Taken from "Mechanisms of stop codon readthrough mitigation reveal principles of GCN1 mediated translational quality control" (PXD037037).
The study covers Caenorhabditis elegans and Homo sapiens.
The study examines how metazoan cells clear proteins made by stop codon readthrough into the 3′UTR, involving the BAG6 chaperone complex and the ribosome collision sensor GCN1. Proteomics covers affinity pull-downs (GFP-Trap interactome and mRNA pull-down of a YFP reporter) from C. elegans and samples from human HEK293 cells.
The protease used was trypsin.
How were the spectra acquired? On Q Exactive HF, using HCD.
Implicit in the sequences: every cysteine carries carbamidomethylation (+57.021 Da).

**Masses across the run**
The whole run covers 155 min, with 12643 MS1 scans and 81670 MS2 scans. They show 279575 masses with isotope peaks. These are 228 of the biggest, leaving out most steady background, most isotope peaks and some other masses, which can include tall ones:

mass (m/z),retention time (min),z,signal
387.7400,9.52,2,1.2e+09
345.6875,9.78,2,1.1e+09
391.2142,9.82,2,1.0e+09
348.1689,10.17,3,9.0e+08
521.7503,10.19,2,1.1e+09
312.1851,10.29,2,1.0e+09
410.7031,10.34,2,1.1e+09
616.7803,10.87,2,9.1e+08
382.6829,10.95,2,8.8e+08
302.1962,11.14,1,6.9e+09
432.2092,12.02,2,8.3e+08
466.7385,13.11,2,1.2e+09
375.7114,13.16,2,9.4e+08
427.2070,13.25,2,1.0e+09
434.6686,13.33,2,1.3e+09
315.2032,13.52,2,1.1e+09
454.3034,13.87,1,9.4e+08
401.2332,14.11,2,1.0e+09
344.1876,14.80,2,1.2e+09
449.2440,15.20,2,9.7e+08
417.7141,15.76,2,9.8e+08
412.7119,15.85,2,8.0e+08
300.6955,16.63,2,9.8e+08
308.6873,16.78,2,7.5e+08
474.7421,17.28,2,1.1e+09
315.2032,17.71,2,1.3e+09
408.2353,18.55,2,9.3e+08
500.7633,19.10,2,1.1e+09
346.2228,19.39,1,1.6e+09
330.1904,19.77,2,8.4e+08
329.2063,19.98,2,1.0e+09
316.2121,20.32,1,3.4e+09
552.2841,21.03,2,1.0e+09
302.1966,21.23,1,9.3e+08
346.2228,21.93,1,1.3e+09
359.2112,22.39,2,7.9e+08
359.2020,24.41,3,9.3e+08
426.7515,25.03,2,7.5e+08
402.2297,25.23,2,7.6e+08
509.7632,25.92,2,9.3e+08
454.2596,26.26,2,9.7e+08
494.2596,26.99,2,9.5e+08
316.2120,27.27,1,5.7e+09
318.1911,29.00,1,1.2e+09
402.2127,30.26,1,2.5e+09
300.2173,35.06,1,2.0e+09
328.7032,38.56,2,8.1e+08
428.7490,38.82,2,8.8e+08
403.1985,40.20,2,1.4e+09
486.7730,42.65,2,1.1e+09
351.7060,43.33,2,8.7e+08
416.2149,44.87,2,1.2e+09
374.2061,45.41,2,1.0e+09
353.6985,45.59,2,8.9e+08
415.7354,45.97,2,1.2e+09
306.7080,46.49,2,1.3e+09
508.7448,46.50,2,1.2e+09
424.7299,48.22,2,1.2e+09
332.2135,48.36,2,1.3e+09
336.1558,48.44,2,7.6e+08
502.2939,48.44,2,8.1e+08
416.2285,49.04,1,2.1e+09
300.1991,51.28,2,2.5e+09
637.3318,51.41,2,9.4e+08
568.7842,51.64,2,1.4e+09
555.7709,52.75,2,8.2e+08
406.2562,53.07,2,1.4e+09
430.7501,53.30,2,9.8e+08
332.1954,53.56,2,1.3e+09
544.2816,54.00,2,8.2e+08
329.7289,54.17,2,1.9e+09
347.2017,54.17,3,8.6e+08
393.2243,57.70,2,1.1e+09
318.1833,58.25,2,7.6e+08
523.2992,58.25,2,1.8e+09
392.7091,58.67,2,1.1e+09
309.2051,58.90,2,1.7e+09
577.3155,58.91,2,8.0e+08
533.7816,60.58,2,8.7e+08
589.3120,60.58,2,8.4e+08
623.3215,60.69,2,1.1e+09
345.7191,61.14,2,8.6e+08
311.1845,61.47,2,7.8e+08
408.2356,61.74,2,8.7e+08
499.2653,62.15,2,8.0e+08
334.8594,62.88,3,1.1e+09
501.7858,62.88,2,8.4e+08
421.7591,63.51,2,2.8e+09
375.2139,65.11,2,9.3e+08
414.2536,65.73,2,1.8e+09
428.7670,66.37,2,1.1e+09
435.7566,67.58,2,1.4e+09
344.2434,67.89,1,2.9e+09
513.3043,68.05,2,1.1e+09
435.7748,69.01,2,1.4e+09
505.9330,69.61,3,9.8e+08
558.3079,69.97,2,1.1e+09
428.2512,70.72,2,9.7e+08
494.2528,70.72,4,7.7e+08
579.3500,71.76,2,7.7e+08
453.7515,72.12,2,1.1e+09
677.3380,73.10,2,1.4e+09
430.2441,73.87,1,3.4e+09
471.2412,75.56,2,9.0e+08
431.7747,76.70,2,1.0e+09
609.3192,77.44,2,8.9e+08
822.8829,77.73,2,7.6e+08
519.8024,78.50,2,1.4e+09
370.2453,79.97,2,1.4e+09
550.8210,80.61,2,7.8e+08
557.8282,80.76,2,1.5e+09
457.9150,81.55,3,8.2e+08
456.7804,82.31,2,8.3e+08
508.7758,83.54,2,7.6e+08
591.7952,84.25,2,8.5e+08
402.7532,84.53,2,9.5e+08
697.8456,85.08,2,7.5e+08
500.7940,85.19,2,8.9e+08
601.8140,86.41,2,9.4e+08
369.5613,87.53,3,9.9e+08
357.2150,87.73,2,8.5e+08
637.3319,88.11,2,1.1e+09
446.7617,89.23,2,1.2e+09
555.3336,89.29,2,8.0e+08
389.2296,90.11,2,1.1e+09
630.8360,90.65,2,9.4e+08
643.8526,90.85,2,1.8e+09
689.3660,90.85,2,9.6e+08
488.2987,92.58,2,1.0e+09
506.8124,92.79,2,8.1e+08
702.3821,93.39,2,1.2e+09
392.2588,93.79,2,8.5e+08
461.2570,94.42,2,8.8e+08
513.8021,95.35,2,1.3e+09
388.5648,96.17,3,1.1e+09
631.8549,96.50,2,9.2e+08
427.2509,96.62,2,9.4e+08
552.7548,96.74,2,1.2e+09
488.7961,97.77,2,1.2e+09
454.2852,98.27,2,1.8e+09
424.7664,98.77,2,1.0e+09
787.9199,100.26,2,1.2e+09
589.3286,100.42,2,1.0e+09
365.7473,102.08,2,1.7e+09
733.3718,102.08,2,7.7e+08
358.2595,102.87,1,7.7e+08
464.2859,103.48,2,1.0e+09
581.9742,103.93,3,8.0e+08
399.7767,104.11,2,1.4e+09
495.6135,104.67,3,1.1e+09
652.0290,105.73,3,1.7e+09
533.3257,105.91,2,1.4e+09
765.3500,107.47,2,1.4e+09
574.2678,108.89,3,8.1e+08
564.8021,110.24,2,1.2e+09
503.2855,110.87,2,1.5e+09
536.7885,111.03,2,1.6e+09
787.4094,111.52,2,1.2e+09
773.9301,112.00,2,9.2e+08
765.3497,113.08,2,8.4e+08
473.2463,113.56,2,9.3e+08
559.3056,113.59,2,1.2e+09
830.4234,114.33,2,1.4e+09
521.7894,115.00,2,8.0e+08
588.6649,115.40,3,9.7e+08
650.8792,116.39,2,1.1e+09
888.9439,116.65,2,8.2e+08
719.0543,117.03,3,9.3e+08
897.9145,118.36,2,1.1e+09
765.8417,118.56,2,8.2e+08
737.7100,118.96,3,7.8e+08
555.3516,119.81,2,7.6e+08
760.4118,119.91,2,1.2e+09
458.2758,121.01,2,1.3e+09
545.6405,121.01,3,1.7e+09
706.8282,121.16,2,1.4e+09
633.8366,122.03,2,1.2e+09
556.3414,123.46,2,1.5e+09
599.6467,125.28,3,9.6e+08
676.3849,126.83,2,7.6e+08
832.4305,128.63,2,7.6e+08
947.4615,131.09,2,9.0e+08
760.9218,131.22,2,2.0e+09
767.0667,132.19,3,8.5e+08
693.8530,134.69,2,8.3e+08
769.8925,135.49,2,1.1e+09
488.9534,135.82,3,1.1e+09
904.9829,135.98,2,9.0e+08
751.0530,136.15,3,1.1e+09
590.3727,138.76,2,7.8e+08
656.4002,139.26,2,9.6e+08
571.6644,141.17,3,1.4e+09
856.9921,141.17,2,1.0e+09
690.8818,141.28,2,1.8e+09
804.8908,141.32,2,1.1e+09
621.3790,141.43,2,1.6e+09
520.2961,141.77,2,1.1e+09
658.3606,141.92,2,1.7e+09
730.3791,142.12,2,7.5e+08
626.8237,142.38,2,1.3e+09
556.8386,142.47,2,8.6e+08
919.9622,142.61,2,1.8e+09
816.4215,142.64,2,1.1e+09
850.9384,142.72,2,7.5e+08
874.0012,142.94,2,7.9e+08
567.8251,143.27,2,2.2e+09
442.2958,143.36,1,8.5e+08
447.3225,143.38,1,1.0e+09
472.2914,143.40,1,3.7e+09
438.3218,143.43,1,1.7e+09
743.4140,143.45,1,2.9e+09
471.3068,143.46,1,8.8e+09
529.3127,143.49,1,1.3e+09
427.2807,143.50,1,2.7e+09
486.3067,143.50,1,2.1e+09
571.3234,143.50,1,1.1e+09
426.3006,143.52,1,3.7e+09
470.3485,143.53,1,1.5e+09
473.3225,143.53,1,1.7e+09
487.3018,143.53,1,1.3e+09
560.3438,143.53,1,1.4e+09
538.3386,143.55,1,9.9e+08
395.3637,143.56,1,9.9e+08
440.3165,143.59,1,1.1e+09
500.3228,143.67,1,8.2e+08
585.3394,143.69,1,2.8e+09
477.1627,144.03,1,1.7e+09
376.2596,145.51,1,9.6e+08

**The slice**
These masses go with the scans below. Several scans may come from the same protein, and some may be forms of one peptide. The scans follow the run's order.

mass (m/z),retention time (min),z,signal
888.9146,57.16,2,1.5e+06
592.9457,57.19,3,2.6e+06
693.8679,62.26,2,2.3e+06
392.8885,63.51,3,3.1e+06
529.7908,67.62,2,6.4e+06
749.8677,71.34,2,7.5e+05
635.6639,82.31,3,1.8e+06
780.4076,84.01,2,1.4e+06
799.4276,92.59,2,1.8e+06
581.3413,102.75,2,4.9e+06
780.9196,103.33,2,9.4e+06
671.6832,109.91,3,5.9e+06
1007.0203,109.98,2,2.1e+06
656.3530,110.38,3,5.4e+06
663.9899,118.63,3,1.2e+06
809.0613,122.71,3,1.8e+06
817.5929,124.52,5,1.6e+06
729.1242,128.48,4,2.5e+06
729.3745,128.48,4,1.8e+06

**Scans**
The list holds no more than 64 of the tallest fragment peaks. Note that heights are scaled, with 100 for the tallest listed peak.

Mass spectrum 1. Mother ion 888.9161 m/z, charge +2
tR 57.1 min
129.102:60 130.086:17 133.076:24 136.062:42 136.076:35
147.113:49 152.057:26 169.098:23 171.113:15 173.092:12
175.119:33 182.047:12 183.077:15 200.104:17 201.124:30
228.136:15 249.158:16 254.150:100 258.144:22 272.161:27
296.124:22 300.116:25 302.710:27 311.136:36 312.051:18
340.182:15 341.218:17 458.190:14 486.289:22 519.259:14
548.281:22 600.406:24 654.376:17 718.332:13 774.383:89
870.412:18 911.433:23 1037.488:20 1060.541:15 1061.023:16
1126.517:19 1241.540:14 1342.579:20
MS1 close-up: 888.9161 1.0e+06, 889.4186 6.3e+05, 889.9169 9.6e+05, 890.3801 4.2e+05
What it could be: {"GTIYTDSQHPESWQK": "very high, 99%"}
Protein: Kettin homolog (ketn-1, V6CLP5)
Explained peaks:
129.10,y(1)-H2O
130.09,y(1)-NH3
136.08,immonium Y
147.11,y(1)
254.15,b(3)-H2O
258.14,y(2)-NH3
272.16,b(3)
548.28,y(4)
774.38,y(6)
911.43,y(7)
1126.52,y(9)
1241.54,y(10)
1342.58,y(11)

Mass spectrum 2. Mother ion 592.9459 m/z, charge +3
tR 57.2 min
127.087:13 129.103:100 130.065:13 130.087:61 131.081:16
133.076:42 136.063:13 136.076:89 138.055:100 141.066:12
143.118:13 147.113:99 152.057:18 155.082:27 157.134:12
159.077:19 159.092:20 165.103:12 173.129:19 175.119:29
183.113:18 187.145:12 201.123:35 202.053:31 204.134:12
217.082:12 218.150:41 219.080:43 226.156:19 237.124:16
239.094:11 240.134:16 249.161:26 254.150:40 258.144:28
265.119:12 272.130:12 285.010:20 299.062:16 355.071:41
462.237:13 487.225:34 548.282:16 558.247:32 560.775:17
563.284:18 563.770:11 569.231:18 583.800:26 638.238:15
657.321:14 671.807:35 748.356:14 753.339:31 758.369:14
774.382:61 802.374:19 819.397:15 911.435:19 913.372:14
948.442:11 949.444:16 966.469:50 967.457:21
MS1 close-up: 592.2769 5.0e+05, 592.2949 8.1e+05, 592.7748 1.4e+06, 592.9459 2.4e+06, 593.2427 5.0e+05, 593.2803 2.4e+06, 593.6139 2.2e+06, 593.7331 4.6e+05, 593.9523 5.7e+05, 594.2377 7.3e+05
The same neutral mass as scan 1, at another charge and at about the same time. Recurring here: that scan's y(1), y(4), y(6) and y(7).
What it could be: {"GTIYTDSQHPESWQK": "very high, 99%"}
Protein: Kettin homolog (ketn-1, V6CLP5)
Explained peaks:
129.10,y(1)-H2O
130.09,y(1)-NH3
131.08,a(2)
136.08,immonium Y
141.07,b(2)-H2O
147.11,y(1)
159.08,b(2)
159.09,immonium W
254.15,b(3)-H2O
258.14,y(2)-NH3
548.28,y(4)
563.77,y(9)++
671.81,y(11)++
753.34,y(12)++
774.38,y(6)
911.44,y(7)

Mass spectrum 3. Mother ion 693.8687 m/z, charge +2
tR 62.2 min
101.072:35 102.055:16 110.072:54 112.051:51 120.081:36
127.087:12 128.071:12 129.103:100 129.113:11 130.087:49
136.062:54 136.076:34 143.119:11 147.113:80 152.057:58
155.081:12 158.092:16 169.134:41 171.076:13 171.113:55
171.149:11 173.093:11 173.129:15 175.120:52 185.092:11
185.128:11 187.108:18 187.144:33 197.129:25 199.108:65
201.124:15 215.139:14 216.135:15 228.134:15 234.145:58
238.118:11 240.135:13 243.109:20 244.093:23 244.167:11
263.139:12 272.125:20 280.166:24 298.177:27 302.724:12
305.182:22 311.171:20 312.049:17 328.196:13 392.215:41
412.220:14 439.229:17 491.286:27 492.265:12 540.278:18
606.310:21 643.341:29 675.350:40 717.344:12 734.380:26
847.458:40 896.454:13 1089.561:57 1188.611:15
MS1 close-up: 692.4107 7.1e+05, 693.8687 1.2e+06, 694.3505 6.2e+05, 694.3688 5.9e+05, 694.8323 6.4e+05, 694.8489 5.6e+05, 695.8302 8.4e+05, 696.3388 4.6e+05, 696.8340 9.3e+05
What it could be: {"TPVNQLQDVSASK": "very high, 99%"}
Protein: Kettin homolog (ketn-1, V6CLP5)
Explained peaks:
101.07,immonium Q
129.10,y(1)-H2O
130.09,y(1)-NH3
147.11,y(1)
169.13,internal PV-CO
171.11,a(2)
187.11,internal VS
197.13,internal PV
199.11,b(2)
216.14,y(2)-H2O
234.15,y(2)
243.11,internal NQ
244.09,internal QD
280.17,b(3)-H2O
298.18,b(3)
305.18,y(3)
311.17,internal PVN
392.22,y(4)
412.22,b(4)
439.23,internal PVNQ
491.29,y(5)
540.28,b(5)
606.31,y(6)
643.34,y(12)++
717.34,y(7)-NH3
847.46,y(8)
896.45,b(8)
1089.56,y(10)
1188.61,y(11)

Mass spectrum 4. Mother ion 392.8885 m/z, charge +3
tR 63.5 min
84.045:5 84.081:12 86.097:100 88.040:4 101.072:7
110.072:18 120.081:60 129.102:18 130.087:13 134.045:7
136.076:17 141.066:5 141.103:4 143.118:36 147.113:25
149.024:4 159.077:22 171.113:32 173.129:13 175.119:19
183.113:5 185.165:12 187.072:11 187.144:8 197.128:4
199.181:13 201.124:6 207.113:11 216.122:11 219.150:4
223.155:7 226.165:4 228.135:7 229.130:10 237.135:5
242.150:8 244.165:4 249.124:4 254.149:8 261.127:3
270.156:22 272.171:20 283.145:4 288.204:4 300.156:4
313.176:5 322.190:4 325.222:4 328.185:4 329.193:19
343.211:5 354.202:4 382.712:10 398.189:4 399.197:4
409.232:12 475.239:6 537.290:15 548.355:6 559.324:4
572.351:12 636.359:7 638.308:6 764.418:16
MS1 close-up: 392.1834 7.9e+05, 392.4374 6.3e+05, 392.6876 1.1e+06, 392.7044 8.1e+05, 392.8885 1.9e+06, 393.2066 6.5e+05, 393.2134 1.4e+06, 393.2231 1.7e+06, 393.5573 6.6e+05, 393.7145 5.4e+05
What it could be: {"DAILGAVQHPR": "very high, 99%"}
Protein: Kettin homolog (ketn-1, V6CLP5)
Explained peaks:
84.05,immonium Q-NH3
86.10,immonium L/I
88.04,a(1)
101.07,immonium Q
110.07,immonium H
159.08,a(2)
175.12,y(1)
187.07,b(2)
228.14,internal GAV
242.15,internal LGA
272.17,y(2)
300.16,b(3)
354.20,y(6)++
382.71,y(7)++
409.23,y(3)
537.29,y(4)
636.36,y(5)
764.42,y(7)

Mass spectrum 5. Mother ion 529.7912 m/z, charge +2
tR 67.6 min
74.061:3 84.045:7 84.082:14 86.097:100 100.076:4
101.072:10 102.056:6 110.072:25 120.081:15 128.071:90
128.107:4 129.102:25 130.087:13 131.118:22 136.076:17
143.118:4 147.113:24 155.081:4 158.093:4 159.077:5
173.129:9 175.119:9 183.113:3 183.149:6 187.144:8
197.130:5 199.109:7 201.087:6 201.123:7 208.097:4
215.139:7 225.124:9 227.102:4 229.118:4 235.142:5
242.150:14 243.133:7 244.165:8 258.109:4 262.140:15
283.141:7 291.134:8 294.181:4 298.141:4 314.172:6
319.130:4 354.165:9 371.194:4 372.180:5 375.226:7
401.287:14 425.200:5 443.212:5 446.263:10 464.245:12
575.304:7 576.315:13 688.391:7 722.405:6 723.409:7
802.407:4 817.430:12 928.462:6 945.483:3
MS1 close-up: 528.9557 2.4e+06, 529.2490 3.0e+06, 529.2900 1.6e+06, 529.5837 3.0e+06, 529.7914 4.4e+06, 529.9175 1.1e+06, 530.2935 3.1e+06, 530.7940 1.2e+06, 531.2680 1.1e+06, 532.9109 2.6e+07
What it could be: {"IQELEAIDK": "very high, 99%"}
Protein: Kettin homolog (ketn-1, V6CLP5)
Explained peaks:
84.05,immonium E-H2O
84.08,immonium K-NH3
86.10,immonium L/I
101.07,immonium Q
102.06,immonium E
129.10,y(1)-H2O
130.09,y(1)-NH3
147.11,y(1)
225.12,b(2)-NH3
242.15,b(2)
262.14,y(2)
314.17,internal LEA
354.17,b(3)-NH3
371.19,b(3)
372.18,internal ELE
375.23,y(3)
443.21,internal ELEA
446.26,y(4)
464.25,y(8)-H2O++
575.30,y(5)
688.39,y(6)
817.43,y(7)
928.46,y(8)-NH3
945.48,y(8)

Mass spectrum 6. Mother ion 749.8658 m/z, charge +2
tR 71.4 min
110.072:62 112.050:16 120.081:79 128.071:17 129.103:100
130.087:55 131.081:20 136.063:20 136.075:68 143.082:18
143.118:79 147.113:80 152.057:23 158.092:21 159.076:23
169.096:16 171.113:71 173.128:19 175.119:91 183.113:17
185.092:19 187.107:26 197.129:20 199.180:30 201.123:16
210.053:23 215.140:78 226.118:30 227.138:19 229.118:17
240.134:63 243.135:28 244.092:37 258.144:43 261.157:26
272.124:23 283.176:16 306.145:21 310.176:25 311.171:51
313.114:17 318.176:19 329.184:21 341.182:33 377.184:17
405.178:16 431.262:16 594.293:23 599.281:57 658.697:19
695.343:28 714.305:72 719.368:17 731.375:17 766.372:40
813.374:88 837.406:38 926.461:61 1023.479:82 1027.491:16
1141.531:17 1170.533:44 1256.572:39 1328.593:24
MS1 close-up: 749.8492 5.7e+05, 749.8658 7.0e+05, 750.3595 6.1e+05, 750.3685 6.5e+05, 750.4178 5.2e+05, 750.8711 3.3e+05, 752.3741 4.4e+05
What it could be: {"AVSAFGEAATSCTVK": "very high, 99%"}
Protein: Kettin homolog (ketn-1, V6CLP5)
Explained peaks:
120.08,immonium F
129.10,y(1)-H2O
130.09,y(1)-NH3
143.12,a(2)
147.11,y(1)
171.11,b(2)
240.13,b(3)-H2O
258.14,b(3)
272.12,internal EAA
306.15,internal SAF
311.17,b(4)-H2O
329.18,b(4)
405.18,internal AFGE
594.29,y(5)
695.34,y(6)
766.37,y(7)
837.41,y(8)
1023.48,y(10)
1170.53,y(11)
1328.59,y(13)

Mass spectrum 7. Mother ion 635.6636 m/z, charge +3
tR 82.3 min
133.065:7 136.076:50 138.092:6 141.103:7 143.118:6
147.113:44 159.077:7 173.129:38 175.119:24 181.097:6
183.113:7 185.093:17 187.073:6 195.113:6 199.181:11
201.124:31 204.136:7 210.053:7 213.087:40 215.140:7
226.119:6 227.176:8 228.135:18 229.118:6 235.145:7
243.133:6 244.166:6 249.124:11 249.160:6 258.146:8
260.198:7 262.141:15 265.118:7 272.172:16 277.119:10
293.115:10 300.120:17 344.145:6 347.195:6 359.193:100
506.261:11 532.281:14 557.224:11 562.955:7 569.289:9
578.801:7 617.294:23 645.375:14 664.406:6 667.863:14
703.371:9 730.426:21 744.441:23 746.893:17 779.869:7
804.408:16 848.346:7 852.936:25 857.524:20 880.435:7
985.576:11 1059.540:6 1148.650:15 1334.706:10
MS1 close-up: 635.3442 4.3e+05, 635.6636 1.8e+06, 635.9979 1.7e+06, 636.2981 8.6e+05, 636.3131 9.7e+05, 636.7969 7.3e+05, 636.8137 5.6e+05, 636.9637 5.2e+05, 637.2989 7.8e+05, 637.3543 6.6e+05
What it could be: {"VTPDSAGEYQIVIRNDK": "very high, 99%"}
Protein: Kettin homolog (ketn-1, V6CLP5)
Explained peaks:
136.08,immonium Y
147.11,y(1)
159.08,internal SA
173.13,a(2)
183.11,b(2)-H2O
185.09,internal PD-CO
187.07,internal GE
201.12,b(2)
213.09,internal PD
262.14,y(2)
265.12,internal EY-CO
293.12,internal EY
300.12,internal PDS
532.28,y(4)
557.22,internal PDSAGE
645.38,y(5)
667.86,y(11)++
703.37,y(12)++
744.44,y(6)
746.89,y(13)++
804.41,y(14)++
852.94,y(15)++
857.52,y(7)
985.58,y(8)
1148.65,y(9)
1334.71,y(11)

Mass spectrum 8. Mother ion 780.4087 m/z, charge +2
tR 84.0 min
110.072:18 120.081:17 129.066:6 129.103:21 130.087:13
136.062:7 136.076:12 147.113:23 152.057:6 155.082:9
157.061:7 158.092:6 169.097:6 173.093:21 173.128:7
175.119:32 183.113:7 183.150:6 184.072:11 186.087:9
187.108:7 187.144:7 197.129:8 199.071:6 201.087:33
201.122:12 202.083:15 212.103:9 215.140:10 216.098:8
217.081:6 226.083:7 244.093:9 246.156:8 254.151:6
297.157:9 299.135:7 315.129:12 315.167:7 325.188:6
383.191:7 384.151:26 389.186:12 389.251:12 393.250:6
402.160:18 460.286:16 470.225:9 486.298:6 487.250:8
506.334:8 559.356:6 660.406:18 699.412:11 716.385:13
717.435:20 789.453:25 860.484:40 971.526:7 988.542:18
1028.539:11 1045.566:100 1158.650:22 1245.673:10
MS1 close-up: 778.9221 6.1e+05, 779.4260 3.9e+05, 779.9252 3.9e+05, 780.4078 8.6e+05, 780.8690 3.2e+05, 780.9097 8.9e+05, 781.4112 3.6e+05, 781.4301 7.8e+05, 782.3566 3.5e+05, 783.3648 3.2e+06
What it could be: {"AENSLGQAETVATIR": "very high, 99%"}
Protein: Kettin homolog (ketn-1, V6CLP5)
Explained peaks:
158.09,y(1)-NH3
173.09,a(2)
173.13,internal SL-CO
175.12,y(1)
183.11,internal SL-H2O
184.07,internal NS-H2O
186.09,internal GQ
187.14,internal TI-CO
197.13,internal TI-H2O
201.09,b(2)
201.12,internal SL
202.08,internal NS
215.14,internal TI
216.10,internal EN-CO
226.08,internal EN-H2O
244.09,internal EN
297.16,internal NSL-H2O
315.13,b(3)
315.17,internal NSL
384.15,b(4)-H2O
389.25,y(3)
402.16,b(4)
460.29,y(4)
559.36,y(5)
660.41,y(6)
789.45,y(7)
860.48,y(8)
971.53,y(9)-NH3
988.54,y(9)
1028.54,y(10)-NH3
1045.57,y(10)
1158.65,y(11)
1245.67,y(12)

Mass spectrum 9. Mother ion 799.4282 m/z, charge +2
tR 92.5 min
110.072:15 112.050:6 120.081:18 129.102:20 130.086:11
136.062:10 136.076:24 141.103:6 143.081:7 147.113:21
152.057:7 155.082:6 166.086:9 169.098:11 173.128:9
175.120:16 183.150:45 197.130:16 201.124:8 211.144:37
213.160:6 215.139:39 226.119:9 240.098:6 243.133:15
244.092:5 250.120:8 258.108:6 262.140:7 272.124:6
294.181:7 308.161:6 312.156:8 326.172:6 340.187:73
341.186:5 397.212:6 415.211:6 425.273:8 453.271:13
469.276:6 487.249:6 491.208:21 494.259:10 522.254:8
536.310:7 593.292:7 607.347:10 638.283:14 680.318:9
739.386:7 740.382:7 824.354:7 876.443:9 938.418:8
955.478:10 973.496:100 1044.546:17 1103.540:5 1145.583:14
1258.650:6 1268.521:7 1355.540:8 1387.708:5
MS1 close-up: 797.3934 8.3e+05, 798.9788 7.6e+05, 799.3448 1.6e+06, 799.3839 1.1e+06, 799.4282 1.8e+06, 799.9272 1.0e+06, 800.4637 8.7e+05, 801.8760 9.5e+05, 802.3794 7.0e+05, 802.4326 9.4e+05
What it could be: {"PLEITAPPVSASNSSK": "very high, 99%"}
Protein: RING-type E3 ubiquitin transferase (CELE_H05L14.2, A0A1T5HUI7)
Explained peaks:
129.10,y(1)-H2O
130.09,y(1)-NH3
141.10,internal AP-CO
147.11,y(1)
169.10,internal AP
183.15,a(2)
197.13,internal PV
211.14,b(2)
215.14,internal IT
243.13,internal LE
294.18,internal PPV
340.19,b(3)
425.27,a(4)
453.27,b(4)
487.25,y(10)++
522.25,y(5)
536.31,b(5)-H2O
593.29,y(6)
607.35,b(6)-H2O
680.32,y(7)
876.44,y(9)
955.48,y(10)-H2O
973.50,y(10)
1044.55,y(11)
1145.58,y(12)
1258.65,y(13)
1387.71,y(14)

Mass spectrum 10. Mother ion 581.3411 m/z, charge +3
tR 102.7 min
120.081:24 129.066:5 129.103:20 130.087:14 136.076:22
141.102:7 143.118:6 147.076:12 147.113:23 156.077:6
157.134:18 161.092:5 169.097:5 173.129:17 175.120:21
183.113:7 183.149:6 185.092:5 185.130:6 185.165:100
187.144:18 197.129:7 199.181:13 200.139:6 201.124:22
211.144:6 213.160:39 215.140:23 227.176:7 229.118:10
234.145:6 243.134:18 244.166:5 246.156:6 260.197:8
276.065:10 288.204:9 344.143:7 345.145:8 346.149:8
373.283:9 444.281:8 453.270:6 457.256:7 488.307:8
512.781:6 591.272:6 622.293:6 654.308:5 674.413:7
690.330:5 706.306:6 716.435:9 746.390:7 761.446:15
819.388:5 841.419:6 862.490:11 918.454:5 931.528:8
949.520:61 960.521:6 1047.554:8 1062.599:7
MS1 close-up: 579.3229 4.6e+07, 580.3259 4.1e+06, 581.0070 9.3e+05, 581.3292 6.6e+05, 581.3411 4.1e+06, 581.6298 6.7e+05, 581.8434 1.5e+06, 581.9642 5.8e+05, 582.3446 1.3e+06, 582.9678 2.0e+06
What it could be: unassigned

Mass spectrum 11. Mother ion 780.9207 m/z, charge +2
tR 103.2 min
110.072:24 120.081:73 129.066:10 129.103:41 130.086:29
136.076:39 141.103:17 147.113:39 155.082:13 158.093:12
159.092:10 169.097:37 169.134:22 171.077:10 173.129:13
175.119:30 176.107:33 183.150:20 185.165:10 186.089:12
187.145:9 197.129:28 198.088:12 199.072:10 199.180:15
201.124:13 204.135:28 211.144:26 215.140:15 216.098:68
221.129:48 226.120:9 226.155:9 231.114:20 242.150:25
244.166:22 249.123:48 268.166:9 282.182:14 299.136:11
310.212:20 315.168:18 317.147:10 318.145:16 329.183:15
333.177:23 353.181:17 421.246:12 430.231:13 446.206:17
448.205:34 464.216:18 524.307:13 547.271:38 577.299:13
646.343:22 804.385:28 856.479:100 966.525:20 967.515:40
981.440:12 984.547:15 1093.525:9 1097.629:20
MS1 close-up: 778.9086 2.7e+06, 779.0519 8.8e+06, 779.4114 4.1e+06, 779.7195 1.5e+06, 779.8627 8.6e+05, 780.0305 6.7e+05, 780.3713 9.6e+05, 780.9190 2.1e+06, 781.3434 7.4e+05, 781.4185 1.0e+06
What it could be: {"FTSQIQPIVVDEGK": "very high, 99%"}
Protein: Kettin homolog (ketn-1, V6CLP5)
Explained peaks:
120.08,immonium F
129.10,y(1)-H2O
130.09,y(1)-NH3
147.11,y(1)
183.15,internal PI-CO
198.09,internal SQ-H2O
204.14,y(2)
211.14,internal PI
216.10,internal SQ
221.13,a(2)
226.12,internal QP
231.11,b(2)-H2O
242.15,internal QI
249.12,b(2)
299.14,internal TSQ-H2O
310.21,internal PIV
315.17,y(3)-H2O
317.15,internal TSQ
318.15,b(3)-H2O
329.18,internal SQI
333.18,y(3)
430.23,internal TSQI
446.21,b(4)-H2O
448.21,y(4)
464.22,b(4)
524.31,internal PIVVD
547.27,y(5)
577.30,b(5)
646.34,y(6)
856.48,y(8)
966.53,y(9)-H2O
967.52,y(9)-NH3
984.55,y(9)
1097.63,y(10)

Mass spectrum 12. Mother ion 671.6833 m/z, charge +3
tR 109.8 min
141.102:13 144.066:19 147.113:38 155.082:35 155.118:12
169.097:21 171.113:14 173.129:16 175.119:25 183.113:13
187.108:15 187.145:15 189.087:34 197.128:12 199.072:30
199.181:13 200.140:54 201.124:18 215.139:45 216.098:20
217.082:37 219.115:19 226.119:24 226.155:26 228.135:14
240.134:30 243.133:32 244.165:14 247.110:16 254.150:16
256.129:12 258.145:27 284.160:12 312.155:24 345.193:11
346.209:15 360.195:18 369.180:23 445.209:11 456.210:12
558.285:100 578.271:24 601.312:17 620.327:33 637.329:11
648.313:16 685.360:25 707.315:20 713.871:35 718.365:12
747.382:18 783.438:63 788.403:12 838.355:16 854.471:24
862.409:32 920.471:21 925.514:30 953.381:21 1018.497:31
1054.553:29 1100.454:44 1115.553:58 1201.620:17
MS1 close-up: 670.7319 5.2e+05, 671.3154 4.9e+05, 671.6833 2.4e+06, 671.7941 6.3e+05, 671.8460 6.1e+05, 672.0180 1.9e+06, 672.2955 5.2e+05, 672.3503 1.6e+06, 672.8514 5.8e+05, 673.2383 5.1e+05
What it could be: {"DTLGSLGPAFEAAPKPDAQK": "very high, 99%"}
Protein: Kettin homolog (ketn-1, V6CLP5)
Explained peaks:
147.11,y(1)
189.09,a(2)
199.07,b(2)-H2O
217.08,b(2)
226.12,internal GPA
240.13,internal AAP
258.15,y(2)-NH3
312.16,b(3)-H2O
346.21,y(3)
369.18,b(4)-H2O
445.21,internal PAFE
456.21,b(5)-H2O
558.29,y(5)
601.31,y(11)++
637.33,internal PKPDAQ
685.36,y(13)++
713.87,y(14)++
783.44,y(7)
854.47,y(8)
925.51,y(9)
1054.55,y(10)
1201.62,y(11)

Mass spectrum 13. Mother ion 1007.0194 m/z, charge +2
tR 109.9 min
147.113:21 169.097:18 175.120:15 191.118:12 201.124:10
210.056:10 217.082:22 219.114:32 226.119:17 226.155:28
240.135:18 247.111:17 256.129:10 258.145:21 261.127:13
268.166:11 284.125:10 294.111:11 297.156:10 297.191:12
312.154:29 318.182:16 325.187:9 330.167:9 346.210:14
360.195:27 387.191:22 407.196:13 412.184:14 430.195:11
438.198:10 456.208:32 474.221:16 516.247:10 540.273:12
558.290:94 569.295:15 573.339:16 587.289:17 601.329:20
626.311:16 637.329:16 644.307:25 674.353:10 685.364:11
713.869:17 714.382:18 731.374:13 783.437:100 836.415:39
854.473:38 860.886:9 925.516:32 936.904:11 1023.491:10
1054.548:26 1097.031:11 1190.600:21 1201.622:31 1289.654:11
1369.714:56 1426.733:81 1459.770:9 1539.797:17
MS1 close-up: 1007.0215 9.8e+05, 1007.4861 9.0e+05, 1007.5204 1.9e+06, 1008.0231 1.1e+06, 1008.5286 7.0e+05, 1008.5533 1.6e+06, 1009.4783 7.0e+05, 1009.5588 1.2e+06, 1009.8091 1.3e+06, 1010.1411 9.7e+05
Same neutral mass as scan 12, in a different charge state and at about the same time. The peaks in common include scan 12's y(5), y(7), y(8), y(9), y(10), y(11), y(13)++ and y(14)++.
What it could be: {"DTLGSLGPAFEAAPKPDAQK": "very high, 99%"}
Protein: Kettin homolog (ketn-1, V6CLP5)
Explained peaks:
147.11,y(1)
169.10,internal PA
191.12,internal AF-CO
201.12,internal SL
217.08,b(2)
219.11,internal AF
226.12,internal GPA
226.16,internal PK
240.14,internal AAP
258.15,y(2)-NH3
268.17,internal LGP
284.13,internal PDA
297.19,internal APK
312.15,b(3)-H2O
330.17,b(3)
346.21,y(3)
387.19,b(4)
412.18,internal PDAQ
456.21,b(5)-H2O
474.22,b(5)
516.25,internal PAFEA
540.27,y(5)-H2O
558.29,y(5)
569.30,b(6)-H2O
626.31,b(7)-H2O
637.33,internal PKPDAQ
685.36,y(13)++
713.87,y(14)++
783.44,y(7)
854.47,y(8)
925.52,y(9)
1054.55,y(10)
1201.62,y(11)
1369.71,y(13)
1426.73,y(14)

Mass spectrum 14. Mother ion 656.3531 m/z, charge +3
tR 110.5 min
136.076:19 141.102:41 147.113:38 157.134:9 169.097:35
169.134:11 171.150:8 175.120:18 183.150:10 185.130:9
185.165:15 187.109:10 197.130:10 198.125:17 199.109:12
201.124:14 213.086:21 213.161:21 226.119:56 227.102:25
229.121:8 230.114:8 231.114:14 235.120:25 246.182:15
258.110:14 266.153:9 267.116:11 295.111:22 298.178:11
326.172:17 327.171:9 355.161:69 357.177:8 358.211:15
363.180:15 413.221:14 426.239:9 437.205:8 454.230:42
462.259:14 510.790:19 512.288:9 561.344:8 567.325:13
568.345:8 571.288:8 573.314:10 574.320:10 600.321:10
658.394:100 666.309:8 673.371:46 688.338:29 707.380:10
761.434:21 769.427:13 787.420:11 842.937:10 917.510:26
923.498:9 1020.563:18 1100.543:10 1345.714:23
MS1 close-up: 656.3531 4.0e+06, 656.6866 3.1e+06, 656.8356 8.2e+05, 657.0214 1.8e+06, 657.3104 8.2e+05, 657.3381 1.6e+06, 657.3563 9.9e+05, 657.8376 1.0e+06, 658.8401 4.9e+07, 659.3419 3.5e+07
What it could be: {"PAPQEVPDLPHQPPAFVK": "very high, 99%"}
Protein: Kettin homolog (ketn-1, V6CLP5)
Explained peaks:
141.10,a(2)
147.11,y(1)
169.10,b(2)
197.13,y(3)++
246.18,y(2)
266.15,b(3)
326.17,internal EVP
355.16,internal PQE
357.18,internal QEV
363.18,internal PHQ
413.22,internal PPAF
454.23,internal PQEV
462.26,y(8)++
510.79,y(9)++
512.29,internal PPAFV
561.34,y(5)
567.33,y(10)++
600.32,y(16)+++
658.39,y(6)
666.31,internal PQEVPD
673.37,y(12)++
688.34,internal PDLPHQ
769.43,y(7)-NH3
787.42,y(14)++
842.94,y(15)-NH3++
923.50,y(8)
1020.56,y(9)
1345.71,y(12)

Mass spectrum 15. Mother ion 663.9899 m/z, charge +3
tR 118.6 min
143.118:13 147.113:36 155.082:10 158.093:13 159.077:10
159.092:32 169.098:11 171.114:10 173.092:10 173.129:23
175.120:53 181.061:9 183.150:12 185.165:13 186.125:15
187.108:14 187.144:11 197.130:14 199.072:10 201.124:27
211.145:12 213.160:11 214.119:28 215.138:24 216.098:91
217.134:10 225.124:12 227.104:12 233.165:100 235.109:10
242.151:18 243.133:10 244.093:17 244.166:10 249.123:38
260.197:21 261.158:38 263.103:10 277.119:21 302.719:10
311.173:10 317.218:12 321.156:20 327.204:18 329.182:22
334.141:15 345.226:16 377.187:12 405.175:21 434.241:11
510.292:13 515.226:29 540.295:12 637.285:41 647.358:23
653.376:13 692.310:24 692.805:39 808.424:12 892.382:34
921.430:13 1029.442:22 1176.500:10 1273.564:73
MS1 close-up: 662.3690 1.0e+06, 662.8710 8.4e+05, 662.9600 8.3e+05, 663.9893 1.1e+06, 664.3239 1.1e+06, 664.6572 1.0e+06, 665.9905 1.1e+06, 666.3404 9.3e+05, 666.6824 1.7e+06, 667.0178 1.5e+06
What it could be: {"FLSQIQPFHCEQ(+0.98)ELGR": "moderate, 80%", "FLSQIQPFHCEQELGR(+0.98)": "very low, 10%"}
Positional isomers that this scan does not fully resolve.
Protein: Kettin homolog (ketn-1, V6CLP5)
Explained peaks for the first candidate:
158.09,y(1)-NH3
175.12,y(1)
233.17,a(2)
261.16,b(2)
311.17,internal LSQ-H2O
329.18,internal LSQ
345.23,y(3)
515.23,y(8)++
637.29,y(10)++
692.31,y(11)-H2O++
692.81,y(11)-NH3++
892.38,y(7)
1029.44,y(8)
1176.50,y(9)
1273.56,y(10)

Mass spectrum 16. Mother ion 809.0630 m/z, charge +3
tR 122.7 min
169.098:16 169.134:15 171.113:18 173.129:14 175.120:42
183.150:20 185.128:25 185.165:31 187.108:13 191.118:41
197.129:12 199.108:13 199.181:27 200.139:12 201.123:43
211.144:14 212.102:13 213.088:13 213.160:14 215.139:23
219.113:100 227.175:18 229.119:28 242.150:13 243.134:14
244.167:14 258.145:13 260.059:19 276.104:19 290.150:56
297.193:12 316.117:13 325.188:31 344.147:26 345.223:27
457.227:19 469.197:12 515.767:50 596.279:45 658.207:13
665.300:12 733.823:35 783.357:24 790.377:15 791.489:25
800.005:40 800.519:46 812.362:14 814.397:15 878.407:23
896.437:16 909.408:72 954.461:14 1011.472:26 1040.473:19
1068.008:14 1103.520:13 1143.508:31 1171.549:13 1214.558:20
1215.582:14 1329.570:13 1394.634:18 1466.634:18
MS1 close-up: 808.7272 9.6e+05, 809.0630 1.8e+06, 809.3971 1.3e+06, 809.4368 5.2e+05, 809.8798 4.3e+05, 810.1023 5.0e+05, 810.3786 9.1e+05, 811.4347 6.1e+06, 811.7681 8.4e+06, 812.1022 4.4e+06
What it could be: {"FAAIDDLIVHDAPHPTDGYSNR as its M+1 isotope": "very high, 99%"}
Protein: RING-type E3 ubiquitin transferase (CELE_H05L14.2, A0A1T5HUI7)
Explained peaks:
175.12,y(1)
191.12,a(2)
219.11,b(2)
290.15,b(3)
344.15,internal IDD
457.23,internal IDDL
596.28,y(5)
665.30,y(12)++
733.82,y(13)++
783.36,y(14)++
812.36,y(7)
896.44,y(16)++
909.41,y(8)
1011.47,y(18)++
1068.01,y(19)++
1103.52,y(20)++
1143.51,y(10)
1214.56,y(11)
1329.57,y(12)
1466.63,y(13)

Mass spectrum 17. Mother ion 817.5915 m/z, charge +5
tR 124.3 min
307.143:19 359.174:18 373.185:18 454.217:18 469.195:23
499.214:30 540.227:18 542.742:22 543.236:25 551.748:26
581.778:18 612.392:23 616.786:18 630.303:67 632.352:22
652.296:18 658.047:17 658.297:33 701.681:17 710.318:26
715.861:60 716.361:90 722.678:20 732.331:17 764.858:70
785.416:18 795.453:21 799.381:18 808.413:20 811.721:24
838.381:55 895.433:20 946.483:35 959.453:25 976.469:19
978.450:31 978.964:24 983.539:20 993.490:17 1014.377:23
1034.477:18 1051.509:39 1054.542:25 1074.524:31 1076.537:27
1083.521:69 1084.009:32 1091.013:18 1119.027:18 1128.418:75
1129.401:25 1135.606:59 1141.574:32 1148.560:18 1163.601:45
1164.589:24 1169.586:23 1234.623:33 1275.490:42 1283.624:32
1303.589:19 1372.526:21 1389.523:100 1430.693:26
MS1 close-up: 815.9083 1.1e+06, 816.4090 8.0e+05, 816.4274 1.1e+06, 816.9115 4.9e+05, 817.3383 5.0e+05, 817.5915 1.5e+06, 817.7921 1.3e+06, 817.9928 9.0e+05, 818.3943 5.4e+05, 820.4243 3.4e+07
What it could be: {"AAAPEKPDAEHDAPQFIEPLDSIDRM(+15.99)EFQSAHFQTK as its M+1 isotope": "low, 55%"}
Protein: Kettin homolog (ketn-1, V6CLP5), if the peptide is right
Explained peaks:
373.19,b(11)+++
616.79,b(12)++
652.30,b(13)++
722.68,y(18)+++
764.86,b(15)++
838.38,b(16)++
946.48,y(8)
959.45,b(18)++
978.45,y(16)++
1074.52,y(18)-H2O++
1076.54,y(9)-NH3
1083.52,y(18)++
1303.59,b(13)

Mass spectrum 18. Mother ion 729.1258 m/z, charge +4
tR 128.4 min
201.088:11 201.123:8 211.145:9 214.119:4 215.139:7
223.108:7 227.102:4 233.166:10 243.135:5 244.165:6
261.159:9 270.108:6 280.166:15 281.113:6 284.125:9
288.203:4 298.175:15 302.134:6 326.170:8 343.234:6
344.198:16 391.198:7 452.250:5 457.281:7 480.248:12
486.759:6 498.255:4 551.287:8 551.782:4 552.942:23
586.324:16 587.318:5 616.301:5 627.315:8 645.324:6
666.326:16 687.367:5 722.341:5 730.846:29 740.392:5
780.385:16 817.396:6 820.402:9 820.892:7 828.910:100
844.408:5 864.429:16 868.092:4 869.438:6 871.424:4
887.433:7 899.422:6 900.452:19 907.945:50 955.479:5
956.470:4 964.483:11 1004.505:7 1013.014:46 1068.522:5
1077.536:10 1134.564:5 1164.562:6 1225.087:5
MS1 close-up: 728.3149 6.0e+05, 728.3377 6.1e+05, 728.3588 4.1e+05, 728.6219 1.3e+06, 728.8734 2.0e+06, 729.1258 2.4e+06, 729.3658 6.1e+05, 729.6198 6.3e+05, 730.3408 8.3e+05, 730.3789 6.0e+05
What it could be: {"EATPVFIEPLSAPVETEEGGRAHFTAR as its M+2 isotope": "very high, 99%"}
Protein: Kettin homolog (ketn-1, V6CLP5)
Explained peaks:
201.09,b(2)
201.12,internal LS
211.15,internal PL
215.14,internal IE-CO
227.10,internal EP
233.17,internal FI-CO
243.14,internal IE
261.16,internal FI
280.17,internal TPV-H2O
284.13,b(3)-H2O
298.18,internal TPV
302.13,b(3)
326.17,internal PVE
344.20,internal PVF
457.28,internal PVFI
480.25,b(5)-H2O
486.76,y(9)++
498.26,b(5)
551.29,y(10)++
552.94,y(15)+++
586.32,internal PVFIE
627.32,b(6)-H2O
645.32,b(6)
666.33,y(12)++
722.34,y(13)-NH3++
730.85,y(13)++
740.39,b(7)-H2O
780.39,y(14)++
820.40,y(15)-NH3++
828.91,y(15)++
864.43,y(16)++
869.44,b(8)-H2O
899.42,y(17)-NH3++
907.95,y(17)++
955.48,y(9)-NH3
964.48,y(18)++
1004.51,y(19)-NH3++
1013.01,y(19)++
1068.52,y(20)-H2O++
1077.54,y(20)++

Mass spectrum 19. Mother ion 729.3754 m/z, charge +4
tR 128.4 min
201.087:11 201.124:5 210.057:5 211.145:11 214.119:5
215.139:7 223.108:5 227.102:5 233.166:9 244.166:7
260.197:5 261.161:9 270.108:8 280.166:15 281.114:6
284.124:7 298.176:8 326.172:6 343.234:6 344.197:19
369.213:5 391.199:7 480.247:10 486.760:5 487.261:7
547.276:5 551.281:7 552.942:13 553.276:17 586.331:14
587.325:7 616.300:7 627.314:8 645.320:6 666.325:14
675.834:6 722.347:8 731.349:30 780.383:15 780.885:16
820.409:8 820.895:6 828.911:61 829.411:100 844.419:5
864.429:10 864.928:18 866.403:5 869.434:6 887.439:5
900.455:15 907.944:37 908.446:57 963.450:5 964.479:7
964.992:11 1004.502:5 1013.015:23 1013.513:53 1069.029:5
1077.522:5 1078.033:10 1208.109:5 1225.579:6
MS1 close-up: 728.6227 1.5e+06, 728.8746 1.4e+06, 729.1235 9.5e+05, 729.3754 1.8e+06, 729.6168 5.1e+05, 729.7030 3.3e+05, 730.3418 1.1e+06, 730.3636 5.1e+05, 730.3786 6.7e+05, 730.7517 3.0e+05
What it could be: {"EATPVFIEPLSAPVETEEGGRAHFTAR as its M+3 isotope": "high, 90%"}
Protein: Kettin homolog (ketn-1, V6CLP5)
Explained peaks:
201.09,b(2)
280.17,internal TPV-H2O
284.12,b(3)-H2O
298.18,internal TPV
326.17,internal PVE
344.20,internal PVF
369.21,internal ATPV
480.25,b(5)-H2O
486.76,y(9)++
487.26,y(9)++ iso1
551.28,y(10)++
552.94,y(15)+++
553.28,y(15)+++ iso1
627.31,b(6)-H2O
645.32,b(6)
666.33,y(12)++
780.38,y(14)++
780.89,y(14)++ iso1
828.91,y(15)++
829.41,y(15)++ iso1
864.43,y(16)++
864.93,y(16)++ iso1
869.43,b(8)-H2O
907.94,y(17)++
908.45,y(17)++ iso1
964.48,y(18)++
1004.50,y(19)-NH3++
1013.02,y(19)++
1013.51,y(19)++ iso1
1069.03,y(20)-NH3++
1077.52,y(20)++
1078.03,y(20)++ iso1

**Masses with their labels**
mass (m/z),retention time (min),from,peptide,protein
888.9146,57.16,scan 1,GTIYTDSQHPESWQK,ketn-1
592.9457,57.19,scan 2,GTIYTDSQHPESWQK,ketn-1
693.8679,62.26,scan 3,TPVNQLQDVSASK,ketn-1
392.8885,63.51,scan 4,DAILGAVQHPR,ketn-1
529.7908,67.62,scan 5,IQELEAIDK,ketn-1
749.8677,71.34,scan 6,AVSAFGEAATSCTVK,ketn-1
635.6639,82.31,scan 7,VTPDSAGEYQIVIRNDK,ketn-1
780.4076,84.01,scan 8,AENSLGQAETVATIR,ketn-1
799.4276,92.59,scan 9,PLEITAPPVSASNSSK,RING-type E3 ubiquitin transferase (A0A1T5HUI7)
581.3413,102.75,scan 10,no label,-
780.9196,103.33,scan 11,FTSQIQPIVVDEGK,ketn-1
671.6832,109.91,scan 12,DTLGSLGPAFEAAPKPDAQK,ketn-1
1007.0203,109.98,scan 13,DTLGSLGPAFEAAPKPDAQK,ketn-1
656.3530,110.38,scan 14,PAPQEVPDLPHQPPAFVK,ketn-1
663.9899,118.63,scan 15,FLSQIQPFHCEQ(+0.98)ELGR (site uncertain),ketn-1
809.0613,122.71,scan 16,FAAIDDLIVHDAPHPTDGYSNR as its M+1 isotope,RING-type E3 ubiquitin transferase (A0A1T5HUI7)
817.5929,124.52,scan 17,AAAPEKPDAEHDAPQFIEPLDSIDRM(+15.99)EFQSAHFQTK as its M+1 isotope (uncertain),"ketn-1, if the peptide is right"
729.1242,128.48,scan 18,EATPVFIEPLSAPVETEEGGRAHFTAR as its M+2 isotope,ketn-1
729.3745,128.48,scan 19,EATPVFIEPLSAPVETEEGGRAHFTAR as its M+3 isotope,ketn-1

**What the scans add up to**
- Scans 1, 2, 3, 4, 5, 6, 7, 8, 11, 12, 13, 14, 15, 18 and 19: 12 peptides of Kettin homolog (ketn-1, V6CLP5). These scans cover residues 922-934, 1192-1207, 1673-1687, 1692-1702, 1715-1732, 2203-2217, 2355-2369, 2765-2773, 3445-3471, 4218-4237, 4754-4767 and 4934-4950 of its 4963 residues. Scan 17 may belong here too.
- Scans 9 and 16: 2 peptides of RING-type E3 ubiquitin transferase (CELE_H05L14.2, A0A1T5HUI7). These scans cover residues 571-586 and 1163-1184 of its 1624 residues.